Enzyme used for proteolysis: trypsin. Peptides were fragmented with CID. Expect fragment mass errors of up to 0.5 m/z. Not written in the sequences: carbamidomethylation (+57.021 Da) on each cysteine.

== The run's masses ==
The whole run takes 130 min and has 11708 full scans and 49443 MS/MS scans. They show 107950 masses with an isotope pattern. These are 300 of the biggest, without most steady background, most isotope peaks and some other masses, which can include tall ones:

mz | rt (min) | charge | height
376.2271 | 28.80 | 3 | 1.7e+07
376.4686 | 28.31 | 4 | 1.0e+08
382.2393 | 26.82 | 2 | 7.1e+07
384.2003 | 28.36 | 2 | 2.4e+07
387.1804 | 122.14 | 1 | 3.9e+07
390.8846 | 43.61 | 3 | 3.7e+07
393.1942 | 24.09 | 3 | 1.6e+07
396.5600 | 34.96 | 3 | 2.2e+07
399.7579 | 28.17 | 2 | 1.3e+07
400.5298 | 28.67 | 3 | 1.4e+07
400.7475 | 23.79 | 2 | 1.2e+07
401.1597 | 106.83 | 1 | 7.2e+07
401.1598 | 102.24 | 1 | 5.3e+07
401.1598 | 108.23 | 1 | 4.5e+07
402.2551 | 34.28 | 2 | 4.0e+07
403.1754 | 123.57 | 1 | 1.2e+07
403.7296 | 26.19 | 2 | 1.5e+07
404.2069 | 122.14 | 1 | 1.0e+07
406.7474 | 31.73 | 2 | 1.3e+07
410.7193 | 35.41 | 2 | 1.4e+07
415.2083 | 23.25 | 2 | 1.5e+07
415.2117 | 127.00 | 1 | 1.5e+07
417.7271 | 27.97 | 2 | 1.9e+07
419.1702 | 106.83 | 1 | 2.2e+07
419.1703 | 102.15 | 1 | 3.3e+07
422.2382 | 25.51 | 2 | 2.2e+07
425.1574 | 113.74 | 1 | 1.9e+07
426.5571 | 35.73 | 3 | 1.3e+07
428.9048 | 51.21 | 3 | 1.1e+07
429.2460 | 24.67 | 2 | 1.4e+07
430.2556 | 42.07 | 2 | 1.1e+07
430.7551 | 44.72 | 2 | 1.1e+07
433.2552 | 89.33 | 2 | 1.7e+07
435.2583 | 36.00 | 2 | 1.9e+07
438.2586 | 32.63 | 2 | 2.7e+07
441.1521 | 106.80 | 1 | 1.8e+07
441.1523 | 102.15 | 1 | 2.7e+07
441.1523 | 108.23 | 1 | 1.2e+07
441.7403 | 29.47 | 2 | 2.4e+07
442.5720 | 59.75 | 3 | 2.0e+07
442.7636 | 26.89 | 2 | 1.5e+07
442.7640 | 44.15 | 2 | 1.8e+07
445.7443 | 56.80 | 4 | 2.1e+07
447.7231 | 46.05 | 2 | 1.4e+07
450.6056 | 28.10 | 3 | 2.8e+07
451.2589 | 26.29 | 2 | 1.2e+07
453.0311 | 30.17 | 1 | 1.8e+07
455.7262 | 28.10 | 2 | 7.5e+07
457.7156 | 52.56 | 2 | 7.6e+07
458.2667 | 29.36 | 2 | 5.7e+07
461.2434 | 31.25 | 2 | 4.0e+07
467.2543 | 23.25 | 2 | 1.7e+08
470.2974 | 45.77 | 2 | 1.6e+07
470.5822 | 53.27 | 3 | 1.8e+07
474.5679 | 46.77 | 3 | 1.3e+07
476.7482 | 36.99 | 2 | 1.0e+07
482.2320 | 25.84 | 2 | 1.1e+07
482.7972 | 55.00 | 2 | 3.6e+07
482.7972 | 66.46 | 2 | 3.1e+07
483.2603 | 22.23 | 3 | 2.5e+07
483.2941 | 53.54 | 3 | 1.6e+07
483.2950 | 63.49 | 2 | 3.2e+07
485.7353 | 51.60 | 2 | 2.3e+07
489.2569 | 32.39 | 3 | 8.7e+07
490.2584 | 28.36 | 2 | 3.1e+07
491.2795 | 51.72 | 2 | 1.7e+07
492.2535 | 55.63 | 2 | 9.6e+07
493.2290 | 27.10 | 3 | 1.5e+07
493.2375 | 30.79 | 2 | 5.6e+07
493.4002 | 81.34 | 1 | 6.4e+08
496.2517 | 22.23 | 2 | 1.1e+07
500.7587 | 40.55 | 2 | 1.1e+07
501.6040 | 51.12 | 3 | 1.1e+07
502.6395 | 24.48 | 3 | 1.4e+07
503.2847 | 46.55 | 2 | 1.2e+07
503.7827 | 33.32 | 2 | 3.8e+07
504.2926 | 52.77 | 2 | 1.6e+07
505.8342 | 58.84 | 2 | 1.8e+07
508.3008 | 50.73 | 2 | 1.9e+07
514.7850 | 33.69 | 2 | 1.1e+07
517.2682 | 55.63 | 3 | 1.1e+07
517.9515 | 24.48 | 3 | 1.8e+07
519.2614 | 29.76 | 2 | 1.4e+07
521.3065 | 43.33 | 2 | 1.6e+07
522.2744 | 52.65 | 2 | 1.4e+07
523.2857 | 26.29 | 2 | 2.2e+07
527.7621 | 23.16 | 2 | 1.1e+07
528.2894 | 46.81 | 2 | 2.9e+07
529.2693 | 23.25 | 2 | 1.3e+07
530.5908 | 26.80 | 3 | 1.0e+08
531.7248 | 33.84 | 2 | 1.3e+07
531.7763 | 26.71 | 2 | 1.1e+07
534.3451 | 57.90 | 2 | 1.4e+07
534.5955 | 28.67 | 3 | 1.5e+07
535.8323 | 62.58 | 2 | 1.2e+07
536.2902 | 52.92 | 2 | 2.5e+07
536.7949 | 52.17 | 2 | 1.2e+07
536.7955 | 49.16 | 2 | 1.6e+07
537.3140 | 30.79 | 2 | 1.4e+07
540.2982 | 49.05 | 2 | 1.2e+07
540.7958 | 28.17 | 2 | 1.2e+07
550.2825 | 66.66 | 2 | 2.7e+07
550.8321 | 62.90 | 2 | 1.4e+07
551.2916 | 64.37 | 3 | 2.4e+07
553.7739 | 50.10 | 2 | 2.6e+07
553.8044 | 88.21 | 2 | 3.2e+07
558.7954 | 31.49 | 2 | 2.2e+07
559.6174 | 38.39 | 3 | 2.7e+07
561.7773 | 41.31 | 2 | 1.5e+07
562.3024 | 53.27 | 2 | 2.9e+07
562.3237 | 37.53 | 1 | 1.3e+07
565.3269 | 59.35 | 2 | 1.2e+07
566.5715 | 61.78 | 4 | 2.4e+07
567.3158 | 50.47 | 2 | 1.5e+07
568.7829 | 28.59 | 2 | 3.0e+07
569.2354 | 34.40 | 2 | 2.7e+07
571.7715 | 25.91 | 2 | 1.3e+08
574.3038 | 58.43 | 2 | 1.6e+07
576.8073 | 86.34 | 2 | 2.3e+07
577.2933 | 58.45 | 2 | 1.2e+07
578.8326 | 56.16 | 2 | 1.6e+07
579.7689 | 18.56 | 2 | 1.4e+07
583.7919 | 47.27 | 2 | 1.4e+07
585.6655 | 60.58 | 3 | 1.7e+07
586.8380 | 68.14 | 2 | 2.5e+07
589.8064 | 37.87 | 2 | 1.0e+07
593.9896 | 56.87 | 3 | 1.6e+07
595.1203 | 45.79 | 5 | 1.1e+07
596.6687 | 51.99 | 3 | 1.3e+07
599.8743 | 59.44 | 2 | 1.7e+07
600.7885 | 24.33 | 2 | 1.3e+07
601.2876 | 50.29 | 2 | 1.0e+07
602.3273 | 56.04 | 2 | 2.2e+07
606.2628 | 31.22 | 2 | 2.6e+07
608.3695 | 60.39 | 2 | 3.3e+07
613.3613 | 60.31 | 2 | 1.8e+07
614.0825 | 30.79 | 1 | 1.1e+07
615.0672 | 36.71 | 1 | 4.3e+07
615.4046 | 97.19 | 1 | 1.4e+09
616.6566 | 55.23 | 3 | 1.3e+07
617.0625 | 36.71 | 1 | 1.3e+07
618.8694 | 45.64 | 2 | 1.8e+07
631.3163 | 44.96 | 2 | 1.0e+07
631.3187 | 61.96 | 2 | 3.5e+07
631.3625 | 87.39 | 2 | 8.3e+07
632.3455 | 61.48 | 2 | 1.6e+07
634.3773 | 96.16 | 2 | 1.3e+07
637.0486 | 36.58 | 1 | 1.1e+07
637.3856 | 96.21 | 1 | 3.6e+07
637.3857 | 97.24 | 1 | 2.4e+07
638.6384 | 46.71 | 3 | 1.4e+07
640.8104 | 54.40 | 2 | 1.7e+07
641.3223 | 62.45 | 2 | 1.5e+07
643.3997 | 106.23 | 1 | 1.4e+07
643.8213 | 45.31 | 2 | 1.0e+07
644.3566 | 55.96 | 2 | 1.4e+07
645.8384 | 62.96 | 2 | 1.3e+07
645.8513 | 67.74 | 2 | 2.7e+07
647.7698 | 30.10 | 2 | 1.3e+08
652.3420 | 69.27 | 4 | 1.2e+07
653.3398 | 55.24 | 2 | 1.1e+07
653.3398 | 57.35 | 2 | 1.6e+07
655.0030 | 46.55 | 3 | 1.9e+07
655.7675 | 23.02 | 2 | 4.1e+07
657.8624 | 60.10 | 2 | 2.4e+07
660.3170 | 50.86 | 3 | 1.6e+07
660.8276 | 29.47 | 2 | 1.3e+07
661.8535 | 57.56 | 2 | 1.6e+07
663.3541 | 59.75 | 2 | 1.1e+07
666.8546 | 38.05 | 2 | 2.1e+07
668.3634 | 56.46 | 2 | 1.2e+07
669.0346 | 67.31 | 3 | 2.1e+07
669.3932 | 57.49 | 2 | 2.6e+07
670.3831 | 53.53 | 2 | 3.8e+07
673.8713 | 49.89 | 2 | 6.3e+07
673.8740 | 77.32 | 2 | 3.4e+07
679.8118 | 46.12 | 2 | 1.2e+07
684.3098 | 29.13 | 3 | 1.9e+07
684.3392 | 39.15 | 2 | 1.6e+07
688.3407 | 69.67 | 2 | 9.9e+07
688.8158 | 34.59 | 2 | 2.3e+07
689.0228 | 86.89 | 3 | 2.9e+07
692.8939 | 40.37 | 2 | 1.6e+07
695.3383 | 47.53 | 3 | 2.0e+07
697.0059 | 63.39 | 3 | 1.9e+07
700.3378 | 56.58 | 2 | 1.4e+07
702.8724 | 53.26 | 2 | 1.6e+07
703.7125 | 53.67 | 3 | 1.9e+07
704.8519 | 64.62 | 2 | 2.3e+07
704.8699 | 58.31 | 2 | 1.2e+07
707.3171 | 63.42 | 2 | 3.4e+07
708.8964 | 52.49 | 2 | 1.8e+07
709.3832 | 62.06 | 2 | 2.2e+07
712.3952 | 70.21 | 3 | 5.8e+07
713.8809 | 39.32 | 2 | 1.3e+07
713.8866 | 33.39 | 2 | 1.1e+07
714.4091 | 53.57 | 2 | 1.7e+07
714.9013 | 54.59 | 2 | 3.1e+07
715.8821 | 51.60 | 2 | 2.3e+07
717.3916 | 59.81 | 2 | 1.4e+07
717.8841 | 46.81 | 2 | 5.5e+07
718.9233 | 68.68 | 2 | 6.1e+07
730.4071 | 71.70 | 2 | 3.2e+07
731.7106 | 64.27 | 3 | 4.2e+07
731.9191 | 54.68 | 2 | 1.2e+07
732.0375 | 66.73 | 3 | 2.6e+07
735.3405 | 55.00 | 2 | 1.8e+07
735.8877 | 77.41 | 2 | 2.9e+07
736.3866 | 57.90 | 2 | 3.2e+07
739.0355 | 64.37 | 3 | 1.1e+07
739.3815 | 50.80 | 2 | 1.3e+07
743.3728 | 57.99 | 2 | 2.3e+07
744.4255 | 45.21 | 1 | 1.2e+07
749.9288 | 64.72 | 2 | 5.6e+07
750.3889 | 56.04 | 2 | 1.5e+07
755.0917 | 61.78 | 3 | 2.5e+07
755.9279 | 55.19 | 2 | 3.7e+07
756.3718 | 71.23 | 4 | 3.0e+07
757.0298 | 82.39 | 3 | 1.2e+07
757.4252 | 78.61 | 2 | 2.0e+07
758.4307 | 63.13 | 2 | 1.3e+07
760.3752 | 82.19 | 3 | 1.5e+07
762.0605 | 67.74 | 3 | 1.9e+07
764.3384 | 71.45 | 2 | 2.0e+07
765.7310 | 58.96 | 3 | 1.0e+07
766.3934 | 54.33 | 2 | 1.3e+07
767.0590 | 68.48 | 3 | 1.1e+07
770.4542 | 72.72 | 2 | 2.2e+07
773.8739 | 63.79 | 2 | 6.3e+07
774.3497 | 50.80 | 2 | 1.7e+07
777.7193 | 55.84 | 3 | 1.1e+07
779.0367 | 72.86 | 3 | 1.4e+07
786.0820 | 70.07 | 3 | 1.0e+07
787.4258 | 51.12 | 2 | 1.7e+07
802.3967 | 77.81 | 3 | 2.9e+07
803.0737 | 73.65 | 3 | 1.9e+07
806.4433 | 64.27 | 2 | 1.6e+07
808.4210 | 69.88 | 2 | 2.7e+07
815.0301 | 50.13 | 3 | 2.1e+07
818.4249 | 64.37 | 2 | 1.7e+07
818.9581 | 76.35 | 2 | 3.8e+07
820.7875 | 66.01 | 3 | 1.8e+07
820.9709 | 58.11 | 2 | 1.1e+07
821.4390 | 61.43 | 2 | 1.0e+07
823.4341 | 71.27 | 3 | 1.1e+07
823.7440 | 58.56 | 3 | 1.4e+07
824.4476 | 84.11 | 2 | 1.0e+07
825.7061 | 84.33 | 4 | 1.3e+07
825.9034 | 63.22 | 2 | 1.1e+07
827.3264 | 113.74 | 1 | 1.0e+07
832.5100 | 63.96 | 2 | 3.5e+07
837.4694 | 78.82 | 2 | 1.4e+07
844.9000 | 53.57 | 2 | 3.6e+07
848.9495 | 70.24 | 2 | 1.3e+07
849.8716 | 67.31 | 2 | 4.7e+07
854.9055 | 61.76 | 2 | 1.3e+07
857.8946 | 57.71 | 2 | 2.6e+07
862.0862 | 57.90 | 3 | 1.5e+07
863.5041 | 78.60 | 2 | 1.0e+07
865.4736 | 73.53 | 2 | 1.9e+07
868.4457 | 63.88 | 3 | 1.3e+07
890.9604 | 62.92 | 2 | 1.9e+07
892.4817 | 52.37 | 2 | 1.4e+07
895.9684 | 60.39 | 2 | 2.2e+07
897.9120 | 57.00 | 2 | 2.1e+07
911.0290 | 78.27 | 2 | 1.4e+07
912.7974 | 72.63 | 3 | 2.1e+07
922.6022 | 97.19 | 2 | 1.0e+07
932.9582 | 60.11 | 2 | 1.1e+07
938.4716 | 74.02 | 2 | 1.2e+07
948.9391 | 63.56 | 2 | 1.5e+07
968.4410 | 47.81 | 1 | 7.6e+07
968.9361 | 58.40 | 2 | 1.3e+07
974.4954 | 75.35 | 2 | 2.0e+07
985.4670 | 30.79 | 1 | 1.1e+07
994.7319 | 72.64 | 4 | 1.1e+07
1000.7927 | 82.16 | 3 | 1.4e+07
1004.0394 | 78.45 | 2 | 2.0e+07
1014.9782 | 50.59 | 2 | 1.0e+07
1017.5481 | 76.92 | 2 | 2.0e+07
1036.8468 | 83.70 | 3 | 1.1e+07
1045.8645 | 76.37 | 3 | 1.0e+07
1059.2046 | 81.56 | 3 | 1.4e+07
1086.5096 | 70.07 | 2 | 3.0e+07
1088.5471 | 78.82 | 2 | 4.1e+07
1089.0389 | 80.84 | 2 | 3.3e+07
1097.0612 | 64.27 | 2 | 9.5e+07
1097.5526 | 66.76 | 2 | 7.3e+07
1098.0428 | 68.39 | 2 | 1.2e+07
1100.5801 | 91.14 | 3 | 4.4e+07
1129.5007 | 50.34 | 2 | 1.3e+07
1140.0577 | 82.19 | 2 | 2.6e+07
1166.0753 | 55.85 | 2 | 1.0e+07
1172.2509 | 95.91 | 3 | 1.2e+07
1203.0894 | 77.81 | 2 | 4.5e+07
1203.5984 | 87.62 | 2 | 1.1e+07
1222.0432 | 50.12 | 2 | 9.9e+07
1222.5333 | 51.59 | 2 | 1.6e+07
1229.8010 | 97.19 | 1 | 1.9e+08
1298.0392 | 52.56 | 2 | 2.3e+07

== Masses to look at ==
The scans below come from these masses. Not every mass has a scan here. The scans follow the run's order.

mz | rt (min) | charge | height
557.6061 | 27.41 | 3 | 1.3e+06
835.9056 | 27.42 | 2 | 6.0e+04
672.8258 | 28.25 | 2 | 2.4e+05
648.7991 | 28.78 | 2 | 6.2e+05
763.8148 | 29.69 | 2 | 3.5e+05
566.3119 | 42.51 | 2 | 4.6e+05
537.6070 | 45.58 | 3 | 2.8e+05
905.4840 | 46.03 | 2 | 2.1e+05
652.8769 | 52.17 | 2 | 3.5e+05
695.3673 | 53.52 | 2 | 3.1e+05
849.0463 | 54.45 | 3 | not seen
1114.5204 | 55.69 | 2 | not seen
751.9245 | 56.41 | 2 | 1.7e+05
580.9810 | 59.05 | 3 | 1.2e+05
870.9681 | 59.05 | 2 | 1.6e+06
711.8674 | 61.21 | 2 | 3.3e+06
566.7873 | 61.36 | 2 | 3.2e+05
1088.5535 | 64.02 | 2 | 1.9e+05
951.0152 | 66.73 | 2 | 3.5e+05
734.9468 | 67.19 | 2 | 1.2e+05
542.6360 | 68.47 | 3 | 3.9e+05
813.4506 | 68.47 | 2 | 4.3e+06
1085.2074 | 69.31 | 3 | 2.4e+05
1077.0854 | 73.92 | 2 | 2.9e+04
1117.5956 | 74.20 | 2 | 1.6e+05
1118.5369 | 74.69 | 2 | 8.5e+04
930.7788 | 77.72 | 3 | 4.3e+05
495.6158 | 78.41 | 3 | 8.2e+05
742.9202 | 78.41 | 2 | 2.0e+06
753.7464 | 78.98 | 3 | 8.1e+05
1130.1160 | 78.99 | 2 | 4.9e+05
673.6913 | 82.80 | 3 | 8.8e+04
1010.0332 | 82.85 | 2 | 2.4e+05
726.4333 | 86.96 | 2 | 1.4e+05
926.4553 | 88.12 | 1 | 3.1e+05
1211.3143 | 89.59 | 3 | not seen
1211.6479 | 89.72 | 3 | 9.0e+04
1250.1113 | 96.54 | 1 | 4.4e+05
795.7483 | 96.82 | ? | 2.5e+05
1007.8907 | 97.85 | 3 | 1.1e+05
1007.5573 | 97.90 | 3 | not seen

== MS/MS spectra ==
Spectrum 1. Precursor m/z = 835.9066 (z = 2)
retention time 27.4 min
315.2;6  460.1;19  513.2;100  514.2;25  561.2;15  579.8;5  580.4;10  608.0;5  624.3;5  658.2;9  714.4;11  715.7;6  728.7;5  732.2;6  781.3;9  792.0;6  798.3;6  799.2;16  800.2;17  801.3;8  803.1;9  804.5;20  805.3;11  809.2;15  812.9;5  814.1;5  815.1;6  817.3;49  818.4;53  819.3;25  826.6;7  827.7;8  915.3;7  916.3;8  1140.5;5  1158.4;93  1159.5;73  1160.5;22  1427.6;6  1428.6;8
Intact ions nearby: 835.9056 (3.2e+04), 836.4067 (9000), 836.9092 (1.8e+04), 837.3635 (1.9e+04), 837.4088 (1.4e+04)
Proposed peptide: TPQADPPPEDEHIPK
Est. probability: 0.90
Assigned peaks:
  513.2 b5
  1158.4 y10
  1159.5 y10 M+1
  514.2 b5 M+1
  804.5 b8
  805.3 b8 M+1
  714.4 b13^2
  916.3 b9-17
  827.7 prec-17^2
  915.3 b9-18
  1427.6 b13
  579.8 y10^2
  1140.5 y10-18

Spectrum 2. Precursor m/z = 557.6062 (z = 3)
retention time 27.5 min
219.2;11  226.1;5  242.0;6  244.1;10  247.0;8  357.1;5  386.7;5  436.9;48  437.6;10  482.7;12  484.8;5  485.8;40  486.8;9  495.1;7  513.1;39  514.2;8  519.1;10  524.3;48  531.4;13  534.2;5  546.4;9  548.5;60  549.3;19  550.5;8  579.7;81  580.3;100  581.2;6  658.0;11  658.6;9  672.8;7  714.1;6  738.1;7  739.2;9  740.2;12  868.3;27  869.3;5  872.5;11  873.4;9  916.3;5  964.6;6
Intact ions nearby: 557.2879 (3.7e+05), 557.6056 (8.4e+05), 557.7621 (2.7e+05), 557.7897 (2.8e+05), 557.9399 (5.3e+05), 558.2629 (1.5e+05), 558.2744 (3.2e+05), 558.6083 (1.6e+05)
Proposed peptide: TPQADPPPEDEHIPK
Est. probability: 0.99
Assigned peaks:
  579.7 y10^2
  524.3 y14^3
  513.1 b5
  531.4 y9^2
  482.7 y8^2
  658.0 b12^2
  244.1 y2
  514.2 b5 M+1
  495.1 b5-18
  672.8 y12^2
  964.6 y8
  357.1 y3
  226.1 y2-18

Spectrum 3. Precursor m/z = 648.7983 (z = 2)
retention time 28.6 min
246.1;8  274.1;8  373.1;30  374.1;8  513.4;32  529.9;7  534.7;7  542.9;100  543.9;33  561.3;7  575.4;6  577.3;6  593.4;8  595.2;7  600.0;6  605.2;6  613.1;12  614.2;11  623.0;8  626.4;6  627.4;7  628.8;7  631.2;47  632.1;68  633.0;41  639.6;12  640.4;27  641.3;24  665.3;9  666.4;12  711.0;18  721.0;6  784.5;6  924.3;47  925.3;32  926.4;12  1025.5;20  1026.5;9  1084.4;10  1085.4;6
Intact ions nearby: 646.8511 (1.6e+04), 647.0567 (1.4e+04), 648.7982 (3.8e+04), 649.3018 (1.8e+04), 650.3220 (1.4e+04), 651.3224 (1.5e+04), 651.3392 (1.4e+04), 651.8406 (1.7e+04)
Proposed peptide: VLCPYSSEDAR
Est. probability: 0.98
Assigned peaks:
  542.9 y9^2
  924.3 y8
  925.3 y8 M+1
  373.1 b3
  639.6 prec-18^2
  1084.4 y9
  246.1 y2
  374.1 b3 M+1
  605.2 a5
  577.3 y5
  1085.4 y9 M+1

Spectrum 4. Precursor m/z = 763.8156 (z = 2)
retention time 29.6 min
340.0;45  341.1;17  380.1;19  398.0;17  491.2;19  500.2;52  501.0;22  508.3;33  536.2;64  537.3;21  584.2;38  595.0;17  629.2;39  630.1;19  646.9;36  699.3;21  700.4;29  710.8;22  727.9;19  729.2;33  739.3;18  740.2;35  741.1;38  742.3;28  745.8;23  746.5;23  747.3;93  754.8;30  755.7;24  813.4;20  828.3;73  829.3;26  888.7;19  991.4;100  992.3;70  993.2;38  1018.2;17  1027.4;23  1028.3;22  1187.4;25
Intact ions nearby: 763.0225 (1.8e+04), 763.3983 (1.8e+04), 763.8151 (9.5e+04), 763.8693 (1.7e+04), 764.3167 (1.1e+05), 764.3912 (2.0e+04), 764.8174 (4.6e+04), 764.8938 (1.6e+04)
Proposed peptide: YASDVYAQECPSH
Est. probability: 0.99
Assigned peaks:
  991.4 y8
  828.3 y7
  992.3 y8 M+1
  536.2 b5
  500.2 y4
  340.0 y3
  629.2 y5
  646.9 y11^2
  754.8 prec-18^2
  829.3 y7 M+1
  1187.4 b10
  1027.4 b9
  501.0 y4 M+1
  537.3 b5 M+1
  699.3 b6
  630.1 y5 M+1
  739.3 y6-18

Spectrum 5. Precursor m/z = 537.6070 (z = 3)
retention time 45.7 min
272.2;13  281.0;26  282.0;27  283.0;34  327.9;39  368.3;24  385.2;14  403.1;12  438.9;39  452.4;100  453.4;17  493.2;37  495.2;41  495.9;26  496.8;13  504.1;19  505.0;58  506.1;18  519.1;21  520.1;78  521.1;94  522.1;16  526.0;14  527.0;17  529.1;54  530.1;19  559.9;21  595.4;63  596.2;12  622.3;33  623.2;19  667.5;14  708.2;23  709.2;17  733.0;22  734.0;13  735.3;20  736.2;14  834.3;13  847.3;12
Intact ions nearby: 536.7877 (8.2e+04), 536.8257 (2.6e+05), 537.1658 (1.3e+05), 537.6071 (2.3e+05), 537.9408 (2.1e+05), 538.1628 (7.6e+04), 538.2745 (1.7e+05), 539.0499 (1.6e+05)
Proposed peptide: TSKDFEPAIEAFQK
Est. probability: 0.99
Assigned peaks:
  452.4 y8^2
  595.4 b11^2
  495.2 b9^2
  438.9 b8^2
  493.2 y4
  622.3 y5
  368.3 y6^2
  708.2 b6
  733.0 b13^2
  559.9 b10^2
  735.3 y6
  504.1 y13^3
  403.1 b7^2

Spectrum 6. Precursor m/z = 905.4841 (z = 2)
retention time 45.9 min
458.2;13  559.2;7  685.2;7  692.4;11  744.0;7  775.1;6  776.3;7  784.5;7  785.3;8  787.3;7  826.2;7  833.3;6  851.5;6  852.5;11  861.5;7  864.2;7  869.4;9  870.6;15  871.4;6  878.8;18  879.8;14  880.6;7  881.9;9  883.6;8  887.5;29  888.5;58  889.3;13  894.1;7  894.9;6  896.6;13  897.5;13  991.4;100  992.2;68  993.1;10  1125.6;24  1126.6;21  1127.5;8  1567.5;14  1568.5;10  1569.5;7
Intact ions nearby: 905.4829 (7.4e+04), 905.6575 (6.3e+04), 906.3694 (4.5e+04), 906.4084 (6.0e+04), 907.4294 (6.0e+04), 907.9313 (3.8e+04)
Proposed peptide: LQGEEQPQLEVTPITK
Est. probability: 0.90
Assigned peaks:
  1125.6 y10
  1126.6 y10 M+1
  458.2 y4
  896.6 prec-18^2
  785.3 y14^2
  559.2 y5
  685.2 b6
  787.3 y7

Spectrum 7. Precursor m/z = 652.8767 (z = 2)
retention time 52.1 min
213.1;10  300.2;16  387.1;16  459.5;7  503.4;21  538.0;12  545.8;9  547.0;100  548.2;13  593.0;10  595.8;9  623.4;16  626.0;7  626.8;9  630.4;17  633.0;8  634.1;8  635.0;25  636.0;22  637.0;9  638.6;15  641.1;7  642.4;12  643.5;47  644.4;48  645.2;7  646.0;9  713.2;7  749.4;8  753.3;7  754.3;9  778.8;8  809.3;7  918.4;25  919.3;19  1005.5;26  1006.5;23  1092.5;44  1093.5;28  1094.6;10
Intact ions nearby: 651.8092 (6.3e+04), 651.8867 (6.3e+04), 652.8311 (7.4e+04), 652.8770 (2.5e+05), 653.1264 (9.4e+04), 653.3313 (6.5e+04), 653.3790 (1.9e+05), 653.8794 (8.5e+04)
Proposed peptide: VISPVYVSLAEK
Est. probability: 0.90
Assigned peaks:
  547.0 y5 or y10^2
  643.5 prec-18^2
  1092.5 y10
  1093.5 y10 M+1
  1005.5 y9
  503.4 y9^2
  300.2 b3
  213.1 b2
  641.1 b6-18
  809.3 y7

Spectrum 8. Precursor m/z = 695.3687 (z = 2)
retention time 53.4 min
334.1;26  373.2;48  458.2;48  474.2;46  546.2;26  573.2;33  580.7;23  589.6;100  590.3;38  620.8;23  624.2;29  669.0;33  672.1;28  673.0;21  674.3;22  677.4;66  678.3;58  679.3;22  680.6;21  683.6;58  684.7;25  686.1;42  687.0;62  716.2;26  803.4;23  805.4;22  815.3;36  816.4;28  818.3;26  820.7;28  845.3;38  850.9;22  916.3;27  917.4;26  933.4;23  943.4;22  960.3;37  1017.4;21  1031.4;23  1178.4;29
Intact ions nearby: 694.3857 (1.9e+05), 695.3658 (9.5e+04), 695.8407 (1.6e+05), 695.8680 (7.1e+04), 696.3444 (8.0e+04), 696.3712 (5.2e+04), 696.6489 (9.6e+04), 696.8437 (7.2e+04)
Proposed peptide: FGELQVELTPEK
Est. probability: 0.99
Assigned peaks:
  373.2 y3
  474.2 y4
  686.1 prec-18^2
  815.3 y7
  916.3 b8
  716.2 y6
  334.1 b3
  803.4 b7
  943.4 y8
  674.3 b6
  1017.4 b9

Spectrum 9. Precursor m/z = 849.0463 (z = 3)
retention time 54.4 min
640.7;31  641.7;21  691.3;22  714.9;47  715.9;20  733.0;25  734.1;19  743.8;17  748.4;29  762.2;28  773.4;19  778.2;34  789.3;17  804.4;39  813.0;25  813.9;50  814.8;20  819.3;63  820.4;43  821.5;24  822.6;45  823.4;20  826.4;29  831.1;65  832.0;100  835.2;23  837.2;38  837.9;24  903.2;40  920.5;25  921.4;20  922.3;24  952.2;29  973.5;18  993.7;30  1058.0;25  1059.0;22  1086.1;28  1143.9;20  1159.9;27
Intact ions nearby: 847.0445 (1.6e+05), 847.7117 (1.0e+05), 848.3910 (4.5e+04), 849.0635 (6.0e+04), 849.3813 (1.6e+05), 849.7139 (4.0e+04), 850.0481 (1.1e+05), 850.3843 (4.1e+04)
Proposed peptide: VKDQGSCGACWSFAATGAMEGINK
Est. probability: 0.90
Assigned peaks:
  819.3 y8
  820.4 y8 M+1
  903.2 b9
  778.2 b14^2
  993.7 b19^2
  762.2 y7
  1159.9 y22^2
  920.5 y9
  1058.0 b20^2
  691.3 y6

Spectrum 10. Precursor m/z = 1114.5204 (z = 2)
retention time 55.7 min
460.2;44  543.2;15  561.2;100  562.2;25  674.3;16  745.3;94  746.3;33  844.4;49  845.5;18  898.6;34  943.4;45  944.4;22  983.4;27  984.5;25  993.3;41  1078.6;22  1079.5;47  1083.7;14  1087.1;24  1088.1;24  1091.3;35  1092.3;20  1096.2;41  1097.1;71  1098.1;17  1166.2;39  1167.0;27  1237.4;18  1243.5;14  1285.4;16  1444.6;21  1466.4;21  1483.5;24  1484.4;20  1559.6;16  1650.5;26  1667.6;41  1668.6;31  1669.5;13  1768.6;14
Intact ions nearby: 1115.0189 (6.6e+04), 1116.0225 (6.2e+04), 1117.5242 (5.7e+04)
Proposed peptide: YEDNFDSNSNVVVAITPTDK
Est. probability: 0.90
Assigned peaks:
  561.2 y5
  745.3 y7
  844.4 y8
  943.4 y9
  460.2 y4
  1667.6 b15
  746.3 y7 M+1
  1668.6 b15 M+1
  562.2 y5 M+1
  1483.5 b13
  944.4 y9 M+1
  1444.6 y14
  1484.4 b13 M+1
  845.5 y8 M+1
  674.3 y6
  1285.4 b11
  1559.6 y15
  543.2 y5-18
  1243.5 y12
  1768.6 b16

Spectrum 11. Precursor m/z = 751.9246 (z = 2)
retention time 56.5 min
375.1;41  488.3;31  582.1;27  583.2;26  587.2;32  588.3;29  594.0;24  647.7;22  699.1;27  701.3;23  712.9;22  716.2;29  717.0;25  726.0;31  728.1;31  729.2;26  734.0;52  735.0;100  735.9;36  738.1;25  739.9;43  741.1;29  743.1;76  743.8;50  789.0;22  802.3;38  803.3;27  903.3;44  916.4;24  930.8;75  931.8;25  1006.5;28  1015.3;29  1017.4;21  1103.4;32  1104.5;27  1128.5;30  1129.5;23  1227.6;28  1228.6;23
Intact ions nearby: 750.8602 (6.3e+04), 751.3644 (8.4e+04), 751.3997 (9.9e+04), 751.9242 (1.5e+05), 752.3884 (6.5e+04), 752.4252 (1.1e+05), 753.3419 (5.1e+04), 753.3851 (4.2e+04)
Proposed peptide: SGLAASLTSQVLVEK
Est. probability: 0.99
Assigned peaks:
  743.1 prec-18^2
  743.8 prec-17^2
  903.3 y8
  375.1 y3
  802.3 y7
  1103.4 y10
  587.2 y5
  488.3 y4
  1128.5 b12
  1015.3 b11
  1227.6 b13
  582.1 b7-18
  1104.5 y10 M+1
  916.4 b10
  1129.5 b12 M+1
  701.3 b8

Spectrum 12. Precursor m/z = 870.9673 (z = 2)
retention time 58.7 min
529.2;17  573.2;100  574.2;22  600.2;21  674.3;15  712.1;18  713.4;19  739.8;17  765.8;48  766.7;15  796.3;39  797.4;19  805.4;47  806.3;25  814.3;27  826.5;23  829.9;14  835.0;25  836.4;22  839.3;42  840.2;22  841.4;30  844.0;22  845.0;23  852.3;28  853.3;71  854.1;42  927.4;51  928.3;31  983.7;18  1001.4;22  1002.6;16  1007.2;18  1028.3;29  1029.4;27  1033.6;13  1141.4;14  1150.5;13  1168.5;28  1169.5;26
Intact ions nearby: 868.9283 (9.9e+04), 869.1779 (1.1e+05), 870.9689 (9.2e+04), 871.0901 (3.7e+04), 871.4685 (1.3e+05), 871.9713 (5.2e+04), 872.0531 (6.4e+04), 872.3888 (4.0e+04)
Proposed peptide: EGGSAVVLTGPVTPPGFR
Est. probability: 0.90
Assigned peaks:
  573.2 y5
  853.3 b10-18
  927.4 y9
  854.1 b10-18 M+1
  796.3 b9-18
  928.3 y9 M+1
  1028.3 y10
  1168.5 b13
  814.3 b9
  1169.5 b13 M+1
  574.2 y5 M+1
  600.2 b7
  713.4 b8
  797.4 b9-18 M+1
  674.3 y6
  1141.4 y11
  1150.5 b13-18

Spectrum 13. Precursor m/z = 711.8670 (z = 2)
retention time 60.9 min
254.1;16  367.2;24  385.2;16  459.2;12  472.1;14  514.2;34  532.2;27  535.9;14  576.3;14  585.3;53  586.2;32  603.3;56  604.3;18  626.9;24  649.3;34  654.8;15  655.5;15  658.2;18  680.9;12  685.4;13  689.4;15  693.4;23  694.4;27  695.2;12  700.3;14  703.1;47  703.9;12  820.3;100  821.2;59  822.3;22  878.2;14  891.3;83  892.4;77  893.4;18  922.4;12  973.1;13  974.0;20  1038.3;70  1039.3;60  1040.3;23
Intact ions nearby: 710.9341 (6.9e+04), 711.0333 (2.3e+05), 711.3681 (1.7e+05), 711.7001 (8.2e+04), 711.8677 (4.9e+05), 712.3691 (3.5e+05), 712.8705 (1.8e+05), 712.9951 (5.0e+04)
Proposed peptide: GLTIFAPNDEAFK
Est. probability: 0.95
Assigned peaks:
  820.3 y7
  891.3 y8
  1038.3 y9
  821.2 y7 M+1
  603.3 b6
  585.3 b6-18
  703.1 prec-18^2
  514.2 b5-18
  532.2 b5
  626.9 y11^2
  367.2 b4-18
  604.3 b6 M+1
  254.1 b3-18
  385.2 b4
  576.3 y10^2
  700.3 b7

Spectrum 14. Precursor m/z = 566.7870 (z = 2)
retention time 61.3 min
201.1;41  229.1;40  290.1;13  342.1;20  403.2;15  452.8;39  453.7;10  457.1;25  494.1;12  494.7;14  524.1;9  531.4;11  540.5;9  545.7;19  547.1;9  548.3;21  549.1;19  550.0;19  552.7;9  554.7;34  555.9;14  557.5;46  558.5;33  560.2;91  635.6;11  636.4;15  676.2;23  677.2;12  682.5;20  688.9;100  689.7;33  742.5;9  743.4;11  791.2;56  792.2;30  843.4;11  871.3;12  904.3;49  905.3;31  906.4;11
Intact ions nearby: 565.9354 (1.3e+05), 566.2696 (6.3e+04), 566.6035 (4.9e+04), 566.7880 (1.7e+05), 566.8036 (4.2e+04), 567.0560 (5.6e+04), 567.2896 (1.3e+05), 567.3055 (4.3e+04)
Proposed peptide: DIIDLCLDR
Est. probability: 0.98
Assigned peaks:
  791.2 y6
  904.3 y7
  557.5 prec-18^2
  201.1 a2
  229.1 b2
  452.8 y7^2
  905.3 y7 M+1
  792.2 y6 M+1
  457.1 b4
  676.2 y5
  342.1 b3
  403.2 y3
  290.1 y2
  677.2 y5 M+1
  843.4 b7

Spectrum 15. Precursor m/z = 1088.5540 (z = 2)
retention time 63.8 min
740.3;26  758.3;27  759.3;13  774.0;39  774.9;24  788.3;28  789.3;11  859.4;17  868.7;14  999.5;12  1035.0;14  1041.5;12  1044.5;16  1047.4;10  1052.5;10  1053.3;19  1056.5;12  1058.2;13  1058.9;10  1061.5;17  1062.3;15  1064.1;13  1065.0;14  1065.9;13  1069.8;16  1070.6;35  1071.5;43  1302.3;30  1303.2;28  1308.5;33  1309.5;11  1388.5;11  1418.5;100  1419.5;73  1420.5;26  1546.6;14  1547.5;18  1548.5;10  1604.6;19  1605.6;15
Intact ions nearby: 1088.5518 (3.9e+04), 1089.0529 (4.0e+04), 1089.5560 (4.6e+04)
Proposed peptide: MTLLLGEPGSGGSSTPSMVGAVK
Est. probability: 0.90
Assigned peaks:
  1418.5 y16
  1419.5 y16 M+1
  788.3 y8
  758.3 b7
  740.3 b7-18
  1604.6 y18
  1547.5 y17
  859.4 y19^2
  1605.6 y18 M+1
  759.3 b7 M+1
  999.5 b10
  1056.5 b11
  1388.5 b15
  789.3 y8 M+1
  1548.5 y17 M+1

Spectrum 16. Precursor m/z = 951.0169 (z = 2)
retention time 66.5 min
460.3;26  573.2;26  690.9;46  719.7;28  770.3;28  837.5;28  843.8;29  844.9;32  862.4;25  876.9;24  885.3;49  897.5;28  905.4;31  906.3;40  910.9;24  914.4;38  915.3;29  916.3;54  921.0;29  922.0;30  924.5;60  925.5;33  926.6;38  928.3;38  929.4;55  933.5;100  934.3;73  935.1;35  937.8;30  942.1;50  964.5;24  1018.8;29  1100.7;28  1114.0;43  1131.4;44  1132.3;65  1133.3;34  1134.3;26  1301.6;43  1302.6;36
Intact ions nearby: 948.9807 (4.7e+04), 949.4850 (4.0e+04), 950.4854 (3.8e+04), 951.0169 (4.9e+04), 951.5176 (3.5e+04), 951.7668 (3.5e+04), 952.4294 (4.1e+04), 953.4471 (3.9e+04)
Proposed peptide: TLAENAGLDTQDVIISLK
Est. probability: 0.90
Assigned peaks:
  942.1 prec-18^2
  885.3 b9
  1131.4 y10
  1301.6 y12
  1302.6 y12 M+1
  843.8 y16^2
  770.3 b8
  897.5 y8-18
  573.2 y5
  460.3 y4

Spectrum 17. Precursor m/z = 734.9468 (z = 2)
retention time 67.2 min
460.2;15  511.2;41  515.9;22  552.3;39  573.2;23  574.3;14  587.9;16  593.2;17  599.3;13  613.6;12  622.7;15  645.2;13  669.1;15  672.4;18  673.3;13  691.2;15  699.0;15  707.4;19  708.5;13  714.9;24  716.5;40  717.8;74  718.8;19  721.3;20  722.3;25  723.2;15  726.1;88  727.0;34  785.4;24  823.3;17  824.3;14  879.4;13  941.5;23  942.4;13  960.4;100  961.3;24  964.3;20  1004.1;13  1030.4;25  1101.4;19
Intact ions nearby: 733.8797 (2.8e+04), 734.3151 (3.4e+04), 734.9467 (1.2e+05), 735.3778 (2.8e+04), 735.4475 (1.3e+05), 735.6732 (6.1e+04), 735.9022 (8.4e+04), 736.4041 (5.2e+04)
Proposed peptide: QLASQGVLVILTAR
Est. probability: 0.90
Assigned peaks:
  726.1 prec-18^2
  511.2 b5-17
  785.4 y7
  941.5 y9
  573.2 y5
  672.4 y6
  460.2 y4
  879.4 b9-17
  942.4 y9 M+1

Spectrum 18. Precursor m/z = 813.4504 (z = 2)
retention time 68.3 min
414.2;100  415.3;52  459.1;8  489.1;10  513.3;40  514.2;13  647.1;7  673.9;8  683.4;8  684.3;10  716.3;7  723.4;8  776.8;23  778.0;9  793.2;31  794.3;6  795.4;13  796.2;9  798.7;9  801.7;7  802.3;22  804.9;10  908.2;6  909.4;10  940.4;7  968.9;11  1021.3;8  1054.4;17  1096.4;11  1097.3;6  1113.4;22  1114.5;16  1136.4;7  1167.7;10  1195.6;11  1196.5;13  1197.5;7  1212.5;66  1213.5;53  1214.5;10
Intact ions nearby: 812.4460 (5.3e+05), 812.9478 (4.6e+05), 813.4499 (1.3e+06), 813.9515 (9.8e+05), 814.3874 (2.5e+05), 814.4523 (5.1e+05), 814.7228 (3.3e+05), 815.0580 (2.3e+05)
Proposed peptide: MVDILNEQGIVPGIK
Est. probability: 0.90
Assigned peaks:
  414.2 y4
  1212.5 b11
  1213.5 b11 M+1
  513.3 y5
  1113.4 b10
  1054.4 y10
  1114.5 b10 M+1
  514.2 y5 M+1
  1096.4 b10-17
  1195.6 b11-17
  1167.7 y11
  683.4 y7
  459.1 b4
  940.4 y9
  1097.3 b10-17 M+1

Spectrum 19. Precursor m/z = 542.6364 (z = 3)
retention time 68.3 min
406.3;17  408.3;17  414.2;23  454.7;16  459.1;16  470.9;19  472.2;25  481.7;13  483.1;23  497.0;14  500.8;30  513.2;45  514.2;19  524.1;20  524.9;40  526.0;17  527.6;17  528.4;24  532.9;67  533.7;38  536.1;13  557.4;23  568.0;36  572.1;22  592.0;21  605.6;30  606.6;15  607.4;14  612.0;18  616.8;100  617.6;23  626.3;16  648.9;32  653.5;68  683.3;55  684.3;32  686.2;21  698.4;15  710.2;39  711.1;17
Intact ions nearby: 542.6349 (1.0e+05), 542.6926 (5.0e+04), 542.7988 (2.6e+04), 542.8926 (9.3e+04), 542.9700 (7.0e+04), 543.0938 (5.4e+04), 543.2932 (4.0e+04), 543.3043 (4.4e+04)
The same neutral mass as scan 18, in a different charge state and at about the same time. Recurring here: scan 18's b4, y4, y5 and y7.
Proposed peptide: MVDILNEQGIVPGIK
Est. probability: 0.99
Assigned peaks:
  683.3 y7
  513.2 y5
  684.3 y7 M+1
  500.8 b9^2
  472.2 b8^2
  557.4 b10^2
  414.2 y4
  572.1 b5
  686.2 b6
  470.9 y9^2
  514.2 y5 M+1
  406.3 y8^2
  408.3 b7^2
  626.3 y6
  459.1 b4
  698.4 y13^2

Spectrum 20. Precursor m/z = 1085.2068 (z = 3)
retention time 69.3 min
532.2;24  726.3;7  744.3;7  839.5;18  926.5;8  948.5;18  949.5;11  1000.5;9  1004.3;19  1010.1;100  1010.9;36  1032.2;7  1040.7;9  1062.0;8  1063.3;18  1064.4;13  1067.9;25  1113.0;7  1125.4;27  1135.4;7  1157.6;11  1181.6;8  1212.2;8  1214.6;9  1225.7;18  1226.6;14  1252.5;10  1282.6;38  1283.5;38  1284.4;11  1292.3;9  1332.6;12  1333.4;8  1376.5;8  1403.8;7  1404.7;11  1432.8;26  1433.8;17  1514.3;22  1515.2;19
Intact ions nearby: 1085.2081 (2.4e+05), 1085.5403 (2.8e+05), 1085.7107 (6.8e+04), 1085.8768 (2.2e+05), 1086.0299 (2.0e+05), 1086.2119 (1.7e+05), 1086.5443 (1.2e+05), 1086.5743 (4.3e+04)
Proposed peptide: IIYGGSVNGGNCAELAKEEDIDGFLVGGASLK
Est. probability: 0.90
Assigned peaks:
  1010.1 y30^3
  1282.6 y25^2
  1432.8 y29^2
  532.2 y6
  1514.3 y30^2
  839.5 y16^2
  1225.7 y24^2
  948.5 y10
  1063.3 y11
  1064.4 y11 M+1
  1332.6 y26^2
  949.5 y10 M+1
  744.3 y8
  726.3 y8-18

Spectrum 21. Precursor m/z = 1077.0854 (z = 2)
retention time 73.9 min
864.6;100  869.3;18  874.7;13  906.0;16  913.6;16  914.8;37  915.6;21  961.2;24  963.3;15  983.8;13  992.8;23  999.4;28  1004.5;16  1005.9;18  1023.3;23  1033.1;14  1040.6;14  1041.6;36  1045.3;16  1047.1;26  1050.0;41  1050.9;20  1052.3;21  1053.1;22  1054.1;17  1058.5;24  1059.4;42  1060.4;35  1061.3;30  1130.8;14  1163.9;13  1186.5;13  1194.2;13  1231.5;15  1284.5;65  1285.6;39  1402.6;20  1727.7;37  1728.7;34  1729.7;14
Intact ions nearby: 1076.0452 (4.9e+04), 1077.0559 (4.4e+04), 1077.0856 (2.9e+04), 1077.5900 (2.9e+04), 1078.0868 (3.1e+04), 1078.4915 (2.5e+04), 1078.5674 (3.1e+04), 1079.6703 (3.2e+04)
Proposed peptide: QVVVPFAQPDSAVGAALEGAVK
Est. probability: 0.60
Assigned peaks:
  864.6 y18^2
  1284.5 y14
  1285.6 y14 M+1
  1727.7 y18
  1728.7 y18 M+1
  869.3 b8
  963.3 y20^2

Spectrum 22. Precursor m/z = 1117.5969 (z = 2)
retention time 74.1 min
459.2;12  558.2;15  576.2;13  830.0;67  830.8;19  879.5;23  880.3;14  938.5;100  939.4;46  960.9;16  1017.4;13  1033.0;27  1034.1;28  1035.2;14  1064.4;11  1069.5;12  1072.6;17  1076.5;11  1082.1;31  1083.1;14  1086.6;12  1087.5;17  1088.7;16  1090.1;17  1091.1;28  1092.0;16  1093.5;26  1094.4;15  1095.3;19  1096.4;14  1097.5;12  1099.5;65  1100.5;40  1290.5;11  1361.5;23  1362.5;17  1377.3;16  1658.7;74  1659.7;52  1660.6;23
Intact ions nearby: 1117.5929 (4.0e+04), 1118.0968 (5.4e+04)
Proposed peptide: SILYVPSIAQQGNNDIINFK
Est. probability: 0.90
Assigned peaks:
  1658.7 y15
  830.0 y15^2
  1659.7 y15 M+1
  1361.5 y12
  879.5 y16^2
  1362.5 y12 M+1
  1072.6 b10
  960.9 y17^2
  558.2 b5-18
  1017.4 y18^2 or y9-17
  576.2 b5
  459.2 b4-18
  1290.5 y11

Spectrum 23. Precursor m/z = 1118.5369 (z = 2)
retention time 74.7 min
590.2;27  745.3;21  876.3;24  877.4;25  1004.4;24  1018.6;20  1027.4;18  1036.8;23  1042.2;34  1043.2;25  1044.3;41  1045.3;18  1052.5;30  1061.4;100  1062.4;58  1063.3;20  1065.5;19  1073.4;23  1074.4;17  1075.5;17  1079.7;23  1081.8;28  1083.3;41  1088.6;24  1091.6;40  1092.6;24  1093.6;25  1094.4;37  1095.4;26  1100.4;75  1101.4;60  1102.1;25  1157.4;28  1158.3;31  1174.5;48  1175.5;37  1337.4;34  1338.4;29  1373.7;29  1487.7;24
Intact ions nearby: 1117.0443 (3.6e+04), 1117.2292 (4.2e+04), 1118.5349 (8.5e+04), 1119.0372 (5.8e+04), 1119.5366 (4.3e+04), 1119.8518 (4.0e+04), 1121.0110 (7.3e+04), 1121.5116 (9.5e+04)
Proposed peptide: TVEYNEYYLGQMNELLTR
Est. probability: 0.90
Assigned peaks:
  1061.4 y9
  1174.5 y10
  1044.3 b8-18
  1337.4 y11
  1338.4 y11 M+1
  1157.4 b9-18
  590.2 b5-17
  876.3 y7
  1004.4 y8
  745.3 y6
  1018.6 y16^2

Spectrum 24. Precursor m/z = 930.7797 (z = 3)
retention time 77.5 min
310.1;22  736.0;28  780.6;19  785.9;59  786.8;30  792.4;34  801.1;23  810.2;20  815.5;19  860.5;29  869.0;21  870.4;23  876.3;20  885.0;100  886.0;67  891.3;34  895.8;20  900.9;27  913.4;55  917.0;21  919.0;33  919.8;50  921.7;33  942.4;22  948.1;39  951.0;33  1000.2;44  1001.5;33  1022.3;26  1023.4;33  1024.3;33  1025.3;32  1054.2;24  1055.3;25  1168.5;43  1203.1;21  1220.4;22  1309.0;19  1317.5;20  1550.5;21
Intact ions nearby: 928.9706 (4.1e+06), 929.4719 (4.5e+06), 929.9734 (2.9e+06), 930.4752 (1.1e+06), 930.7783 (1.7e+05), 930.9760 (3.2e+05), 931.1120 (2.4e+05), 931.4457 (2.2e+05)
Proposed peptide: FSQMFHLMPTPQGSFYVQNDIFR
Est. probability: 0.90
Assigned peaks:
  885.0 y15^2
  785.9 y13^2
  1000.2 b17^2
  891.3 y7 or b7
  792.4 y6
  1022.3 b8
  1055.3 b18-18^2 or b18-17^2
  1220.4 b10
  869.0 b15^2
  1317.5 b11
  810.2 y20^3
  1309.0 b22^2

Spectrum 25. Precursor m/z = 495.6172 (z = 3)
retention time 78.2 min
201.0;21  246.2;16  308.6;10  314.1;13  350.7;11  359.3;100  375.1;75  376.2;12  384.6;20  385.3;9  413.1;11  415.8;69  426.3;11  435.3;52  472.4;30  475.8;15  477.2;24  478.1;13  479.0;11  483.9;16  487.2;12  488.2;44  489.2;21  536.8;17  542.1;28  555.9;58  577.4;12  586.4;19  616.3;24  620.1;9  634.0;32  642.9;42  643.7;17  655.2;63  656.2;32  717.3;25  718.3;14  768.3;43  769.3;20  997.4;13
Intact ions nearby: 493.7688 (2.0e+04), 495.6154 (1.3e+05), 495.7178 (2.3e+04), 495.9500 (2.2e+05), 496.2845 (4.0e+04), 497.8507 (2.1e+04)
Proposed peptide: AEIVELITQLEAR
Est. probability: 0.99
Assigned peaks:
  359.3 y6^2
  375.1 y3
  415.8 y7^2
  655.2 b6
  555.9 b10^2
  435.3 b8^2
  488.2 y4
  768.3 b7
  642.9 y11^2
  656.2 b6 M+1
  634.0 y11-18^2
  472.4 y8^2
  542.1 b5
  717.3 y6
  616.3 y5
  201.0 b2
  384.6 b7^2
  769.3 b7 M+1
  586.4 y10^2
  536.8 y9^2
  246.2 y2
  718.3 y6 M+1
  997.4 b9
  314.1 b3
  376.2 y3 M+1
  577.4 y10-18^2
  413.1 b4
  426.3 b8-18^2
  308.6 y5^2
  620.1 b11^2

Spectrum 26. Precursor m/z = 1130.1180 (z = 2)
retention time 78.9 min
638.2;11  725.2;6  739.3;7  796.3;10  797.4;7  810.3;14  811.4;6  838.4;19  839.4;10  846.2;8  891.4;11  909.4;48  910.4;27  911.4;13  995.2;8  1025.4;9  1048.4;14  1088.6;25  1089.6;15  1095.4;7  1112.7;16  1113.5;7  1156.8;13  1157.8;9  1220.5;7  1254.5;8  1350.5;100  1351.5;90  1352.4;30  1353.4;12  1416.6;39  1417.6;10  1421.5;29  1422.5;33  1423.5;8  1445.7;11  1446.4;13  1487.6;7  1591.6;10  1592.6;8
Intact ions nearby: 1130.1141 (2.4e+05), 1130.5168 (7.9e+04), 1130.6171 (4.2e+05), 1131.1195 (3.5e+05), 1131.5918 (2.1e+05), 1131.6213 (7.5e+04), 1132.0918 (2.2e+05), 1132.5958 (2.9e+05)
Proposed peptide: LVVGDIAGLAPGTGTLSVFTNEK
Est. probability: 0.90
Assigned peaks:
  1350.5 y13
  1351.5 y13 M+1
  909.4 b10
  1421.5 y14
  910.4 b10 M+1
  838.4 b9
  810.3 a9
  638.2 y5
  891.4 b10-18
  796.3 y16^2
  1591.6 y16
  839.4 b9 M+1
  1592.6 y16 M+1
  1095.4 y10
  725.2 b8

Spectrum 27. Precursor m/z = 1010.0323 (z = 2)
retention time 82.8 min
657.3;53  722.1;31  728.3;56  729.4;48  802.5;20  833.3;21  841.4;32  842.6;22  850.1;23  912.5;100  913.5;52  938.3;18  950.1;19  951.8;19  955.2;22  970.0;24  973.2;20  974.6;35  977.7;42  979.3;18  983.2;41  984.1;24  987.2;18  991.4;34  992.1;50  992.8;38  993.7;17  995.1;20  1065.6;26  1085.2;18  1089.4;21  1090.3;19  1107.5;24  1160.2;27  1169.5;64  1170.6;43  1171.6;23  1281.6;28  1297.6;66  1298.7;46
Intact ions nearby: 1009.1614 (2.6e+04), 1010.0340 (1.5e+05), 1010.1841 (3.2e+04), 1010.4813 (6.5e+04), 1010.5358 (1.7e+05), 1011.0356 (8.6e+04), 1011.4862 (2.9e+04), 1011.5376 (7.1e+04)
Proposed peptide: MFNDDVQGTVAIAGLLGAVK
Est. probability: 0.90
Assigned peaks:
  912.5 y10
  1297.6 y14
  1169.5 y13
  728.3 y8
  657.3 y7
  913.5 y10 M+1
  1298.7 y14 M+1
  1170.6 y13 M+1
  841.4 y9
  722.1 b6
  1107.5 b10
  850.1 b7
  1089.4 b10-18
  833.3 b7-17

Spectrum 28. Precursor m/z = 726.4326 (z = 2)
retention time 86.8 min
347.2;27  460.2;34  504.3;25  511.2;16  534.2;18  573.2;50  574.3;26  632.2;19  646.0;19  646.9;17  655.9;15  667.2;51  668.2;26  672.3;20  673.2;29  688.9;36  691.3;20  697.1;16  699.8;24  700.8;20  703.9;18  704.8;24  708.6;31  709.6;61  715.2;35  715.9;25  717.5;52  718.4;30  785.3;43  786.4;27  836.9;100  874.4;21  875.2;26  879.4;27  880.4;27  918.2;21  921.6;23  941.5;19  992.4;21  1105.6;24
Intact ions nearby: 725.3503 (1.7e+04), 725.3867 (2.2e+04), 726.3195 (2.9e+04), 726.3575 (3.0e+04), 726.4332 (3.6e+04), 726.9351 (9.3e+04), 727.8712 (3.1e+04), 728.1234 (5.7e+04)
Compared with scan 17, this peptide measures about 17.03 Da lighter. The peaks in common include scan 17's y4, y5, y6, y7 and y9.
Proposed peptide: (pyro)-QLASQGVLVILTAR
Est. probability: 0.90
Assigned peaks:
  717.5 prec-18^2
  667.2 b7
  573.2 y5
  785.3 y7
  460.2 y4
  786.4 y7 M+1
  879.4 b9
  347.2 y3
  668.2 b7 M+1
  574.3 y5 M+1
  1105.6 b11
  992.4 b10
  672.3 y6
  941.5 y9
  511.2 b5

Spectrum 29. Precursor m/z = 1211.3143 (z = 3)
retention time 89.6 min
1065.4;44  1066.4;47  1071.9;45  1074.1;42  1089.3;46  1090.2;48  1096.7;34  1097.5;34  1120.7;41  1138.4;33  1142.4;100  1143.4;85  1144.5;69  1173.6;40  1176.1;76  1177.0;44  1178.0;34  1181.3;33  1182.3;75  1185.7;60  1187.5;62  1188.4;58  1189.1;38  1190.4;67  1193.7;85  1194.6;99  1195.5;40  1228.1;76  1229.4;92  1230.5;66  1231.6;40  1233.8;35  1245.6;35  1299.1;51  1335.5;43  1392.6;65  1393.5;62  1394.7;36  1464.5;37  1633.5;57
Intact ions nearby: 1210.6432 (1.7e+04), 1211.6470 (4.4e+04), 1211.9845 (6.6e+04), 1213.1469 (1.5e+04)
Proposed peptide: GPNAVAGDILKPDIAAPGVDILAAYSPIASVAADVGDK
Est. probability: 0.60
Assigned peaks:
  1142.4 y12
  1229.4 y13
  1143.4 y12 M+1
  1230.5 y13 M+1
  1392.6 y14
  1393.5 y14 M+1
  1065.4 y22^2 or y33^3
  1120.7 b24^2
  1245.6 b26^2

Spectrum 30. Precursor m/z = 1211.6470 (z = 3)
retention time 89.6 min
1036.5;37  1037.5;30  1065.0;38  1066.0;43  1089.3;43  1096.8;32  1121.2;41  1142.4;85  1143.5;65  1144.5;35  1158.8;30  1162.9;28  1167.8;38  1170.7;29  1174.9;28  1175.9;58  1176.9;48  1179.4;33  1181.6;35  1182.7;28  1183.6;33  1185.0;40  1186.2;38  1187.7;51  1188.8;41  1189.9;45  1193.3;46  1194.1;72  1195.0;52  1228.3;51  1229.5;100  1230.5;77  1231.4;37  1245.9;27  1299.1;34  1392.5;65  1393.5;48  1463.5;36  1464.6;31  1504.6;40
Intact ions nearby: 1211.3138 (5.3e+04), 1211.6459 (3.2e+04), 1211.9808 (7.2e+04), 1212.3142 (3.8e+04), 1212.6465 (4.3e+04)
Proposed peptide: GPNAVAGDILKPDIAAPGVDILAAYSPIASVAADVGDK picked at isotope +1
Est. probability: 0.50
Alternatives: GPN(deam)AVAGDILKPDIAAPGVDILAAYSPIASVAADVGDK (prob. 0.05)
Assigned peaks, assuming the first:
  1229.5 y13
  1142.4 y12
  1230.5 y13 M+1
  1143.5 y12 M+1
  1392.5 y14
  1393.5 y14 M+1
  1065.0 y22^2
  1036.5 b11
  1463.5 y15
  1464.6 y15 M+1
  1037.5 b11 M+1
  1245.9 b26^2

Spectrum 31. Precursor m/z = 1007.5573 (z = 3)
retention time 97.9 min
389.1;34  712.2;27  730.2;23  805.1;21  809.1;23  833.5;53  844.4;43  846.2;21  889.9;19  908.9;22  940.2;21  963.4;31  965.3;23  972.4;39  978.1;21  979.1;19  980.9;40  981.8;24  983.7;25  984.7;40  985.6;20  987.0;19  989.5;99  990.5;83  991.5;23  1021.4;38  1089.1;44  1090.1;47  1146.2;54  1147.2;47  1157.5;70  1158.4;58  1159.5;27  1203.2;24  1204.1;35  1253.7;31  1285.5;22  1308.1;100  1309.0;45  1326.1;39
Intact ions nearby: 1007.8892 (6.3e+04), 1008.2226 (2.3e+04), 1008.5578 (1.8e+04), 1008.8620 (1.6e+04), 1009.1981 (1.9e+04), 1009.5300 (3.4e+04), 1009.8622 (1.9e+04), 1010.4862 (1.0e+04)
Proposed peptide: GIDMVTINPAMVIGPLLQPTLNTSAAAIAK
Est. probability: 0.90
Assigned peaks:
  1157.5 y12
  1158.4 y12 M+1
  1146.2 y23^2
  833.5 y17^2
  1089.1 y22^2
  844.4 b8
  980.9 b19^2
  730.2 b7
  1285.5 y13
  805.1 y16^2
  846.2 y9
  889.9 y18^2

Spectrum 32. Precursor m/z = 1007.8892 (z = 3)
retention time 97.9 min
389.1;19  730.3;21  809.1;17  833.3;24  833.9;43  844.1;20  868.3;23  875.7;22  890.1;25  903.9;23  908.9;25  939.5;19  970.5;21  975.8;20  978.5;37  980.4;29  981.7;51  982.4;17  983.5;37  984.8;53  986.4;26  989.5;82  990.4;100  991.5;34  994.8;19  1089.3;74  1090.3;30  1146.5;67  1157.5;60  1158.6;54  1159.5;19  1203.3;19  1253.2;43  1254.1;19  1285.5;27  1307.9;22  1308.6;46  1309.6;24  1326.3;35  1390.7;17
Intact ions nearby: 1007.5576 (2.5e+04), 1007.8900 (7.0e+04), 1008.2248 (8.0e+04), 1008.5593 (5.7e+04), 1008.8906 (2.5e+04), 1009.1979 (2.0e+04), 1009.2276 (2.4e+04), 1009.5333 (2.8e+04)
Proposed peptide: GIDMVTINPAMVIGPLLQPTLNTSAAAIAK picked at isotope +1
Est. probability: 0.35
Assigned peaks:
  1089.3 y22^2
  1146.5 y23^2
  1157.5 y12
  1158.6 y12 M+1
  1253.2 y25^2
  833.9 y17^2
  1285.5 y13
  890.1 y18^2
  868.3 b17^2
  730.3 b7
  389.1 a4
  939.5 y19^2

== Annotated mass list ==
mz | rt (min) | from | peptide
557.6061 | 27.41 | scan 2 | TPQADPPPEDEHIPK
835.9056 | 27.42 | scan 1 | TPQADPPPEDEHIPK
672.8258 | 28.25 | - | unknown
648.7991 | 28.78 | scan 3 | VLCPYSSEDAR
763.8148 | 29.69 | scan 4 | YASDVYAQECPSH
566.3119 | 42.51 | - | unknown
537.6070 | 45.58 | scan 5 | TSKDFEPAIEAFQK
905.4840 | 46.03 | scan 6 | LQGEEQPQLEVTPITK
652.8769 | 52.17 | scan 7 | VISPVYVSLAEK
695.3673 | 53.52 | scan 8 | FGELQVELTPEK
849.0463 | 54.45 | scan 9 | VKDQGSCGACWSFAATGAMEGINK
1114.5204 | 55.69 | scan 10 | YEDNFDSNSNVVVAITPTDK
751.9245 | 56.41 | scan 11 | SGLAASLTSQVLVEK
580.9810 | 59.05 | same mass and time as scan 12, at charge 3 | EGGSAVVLTGPVTPPGFR
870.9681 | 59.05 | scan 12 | EGGSAVVLTGPVTPPGFR
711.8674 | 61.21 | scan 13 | GLTIFAPNDEAFK
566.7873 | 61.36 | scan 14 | DIIDLCLDR
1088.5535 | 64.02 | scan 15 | MTLLLGEPGSGGSSTPSMVGAVK
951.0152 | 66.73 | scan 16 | TLAENAGLDTQDVIISLK
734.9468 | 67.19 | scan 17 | QLASQGVLVILTAR
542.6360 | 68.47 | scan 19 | MVDILNEQGIVPGIK
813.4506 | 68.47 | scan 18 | MVDILNEQGIVPGIK
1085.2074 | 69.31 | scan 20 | IIYGGSVNGGNCAELAKEEDIDGFLVGGASLK
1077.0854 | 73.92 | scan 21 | QVVVPFAQPDSAVGAALEGAVK (uncertain)
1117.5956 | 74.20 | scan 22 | SILYVPSIAQQGNNDIINFK
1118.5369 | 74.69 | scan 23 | TVEYNEYYLGQMNELLTR
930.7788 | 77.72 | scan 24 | FSQMFHLMPTPQGSFYVQNDIFR
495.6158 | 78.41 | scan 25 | AEIVELITQLEAR
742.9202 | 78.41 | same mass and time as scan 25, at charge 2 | AEIVELITQLEAR
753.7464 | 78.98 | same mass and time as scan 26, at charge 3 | LVVGDIAGLAPGTGTLSVFTNEK
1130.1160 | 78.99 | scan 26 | LVVGDIAGLAPGTGTLSVFTNEK
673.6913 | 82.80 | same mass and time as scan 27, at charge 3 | MFNDDVQGTVAIAGLLGAVK
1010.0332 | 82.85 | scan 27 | MFNDDVQGTVAIAGLLGAVK
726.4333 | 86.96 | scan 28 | (pyro)-QLASQGVLVILTAR
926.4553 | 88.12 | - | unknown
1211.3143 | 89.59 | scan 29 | GPNAVAGDILKPDIAAPGVDILAAYSPIASVAADVGDK (uncertain)
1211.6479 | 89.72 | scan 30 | GPNAVAGDILKPDIAAPGVDILAAYSPIASVAADVGDK picked at isotope +1 (only a guess)
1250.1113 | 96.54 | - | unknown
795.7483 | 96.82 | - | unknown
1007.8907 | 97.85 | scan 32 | GIDMVTINPAMVIGPLLQPTLNTSAAAIAK picked at isotope +1 (only a guess)
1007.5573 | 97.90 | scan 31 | GIDMVTINPAMVIGPLLQPTLNTSAAAIAK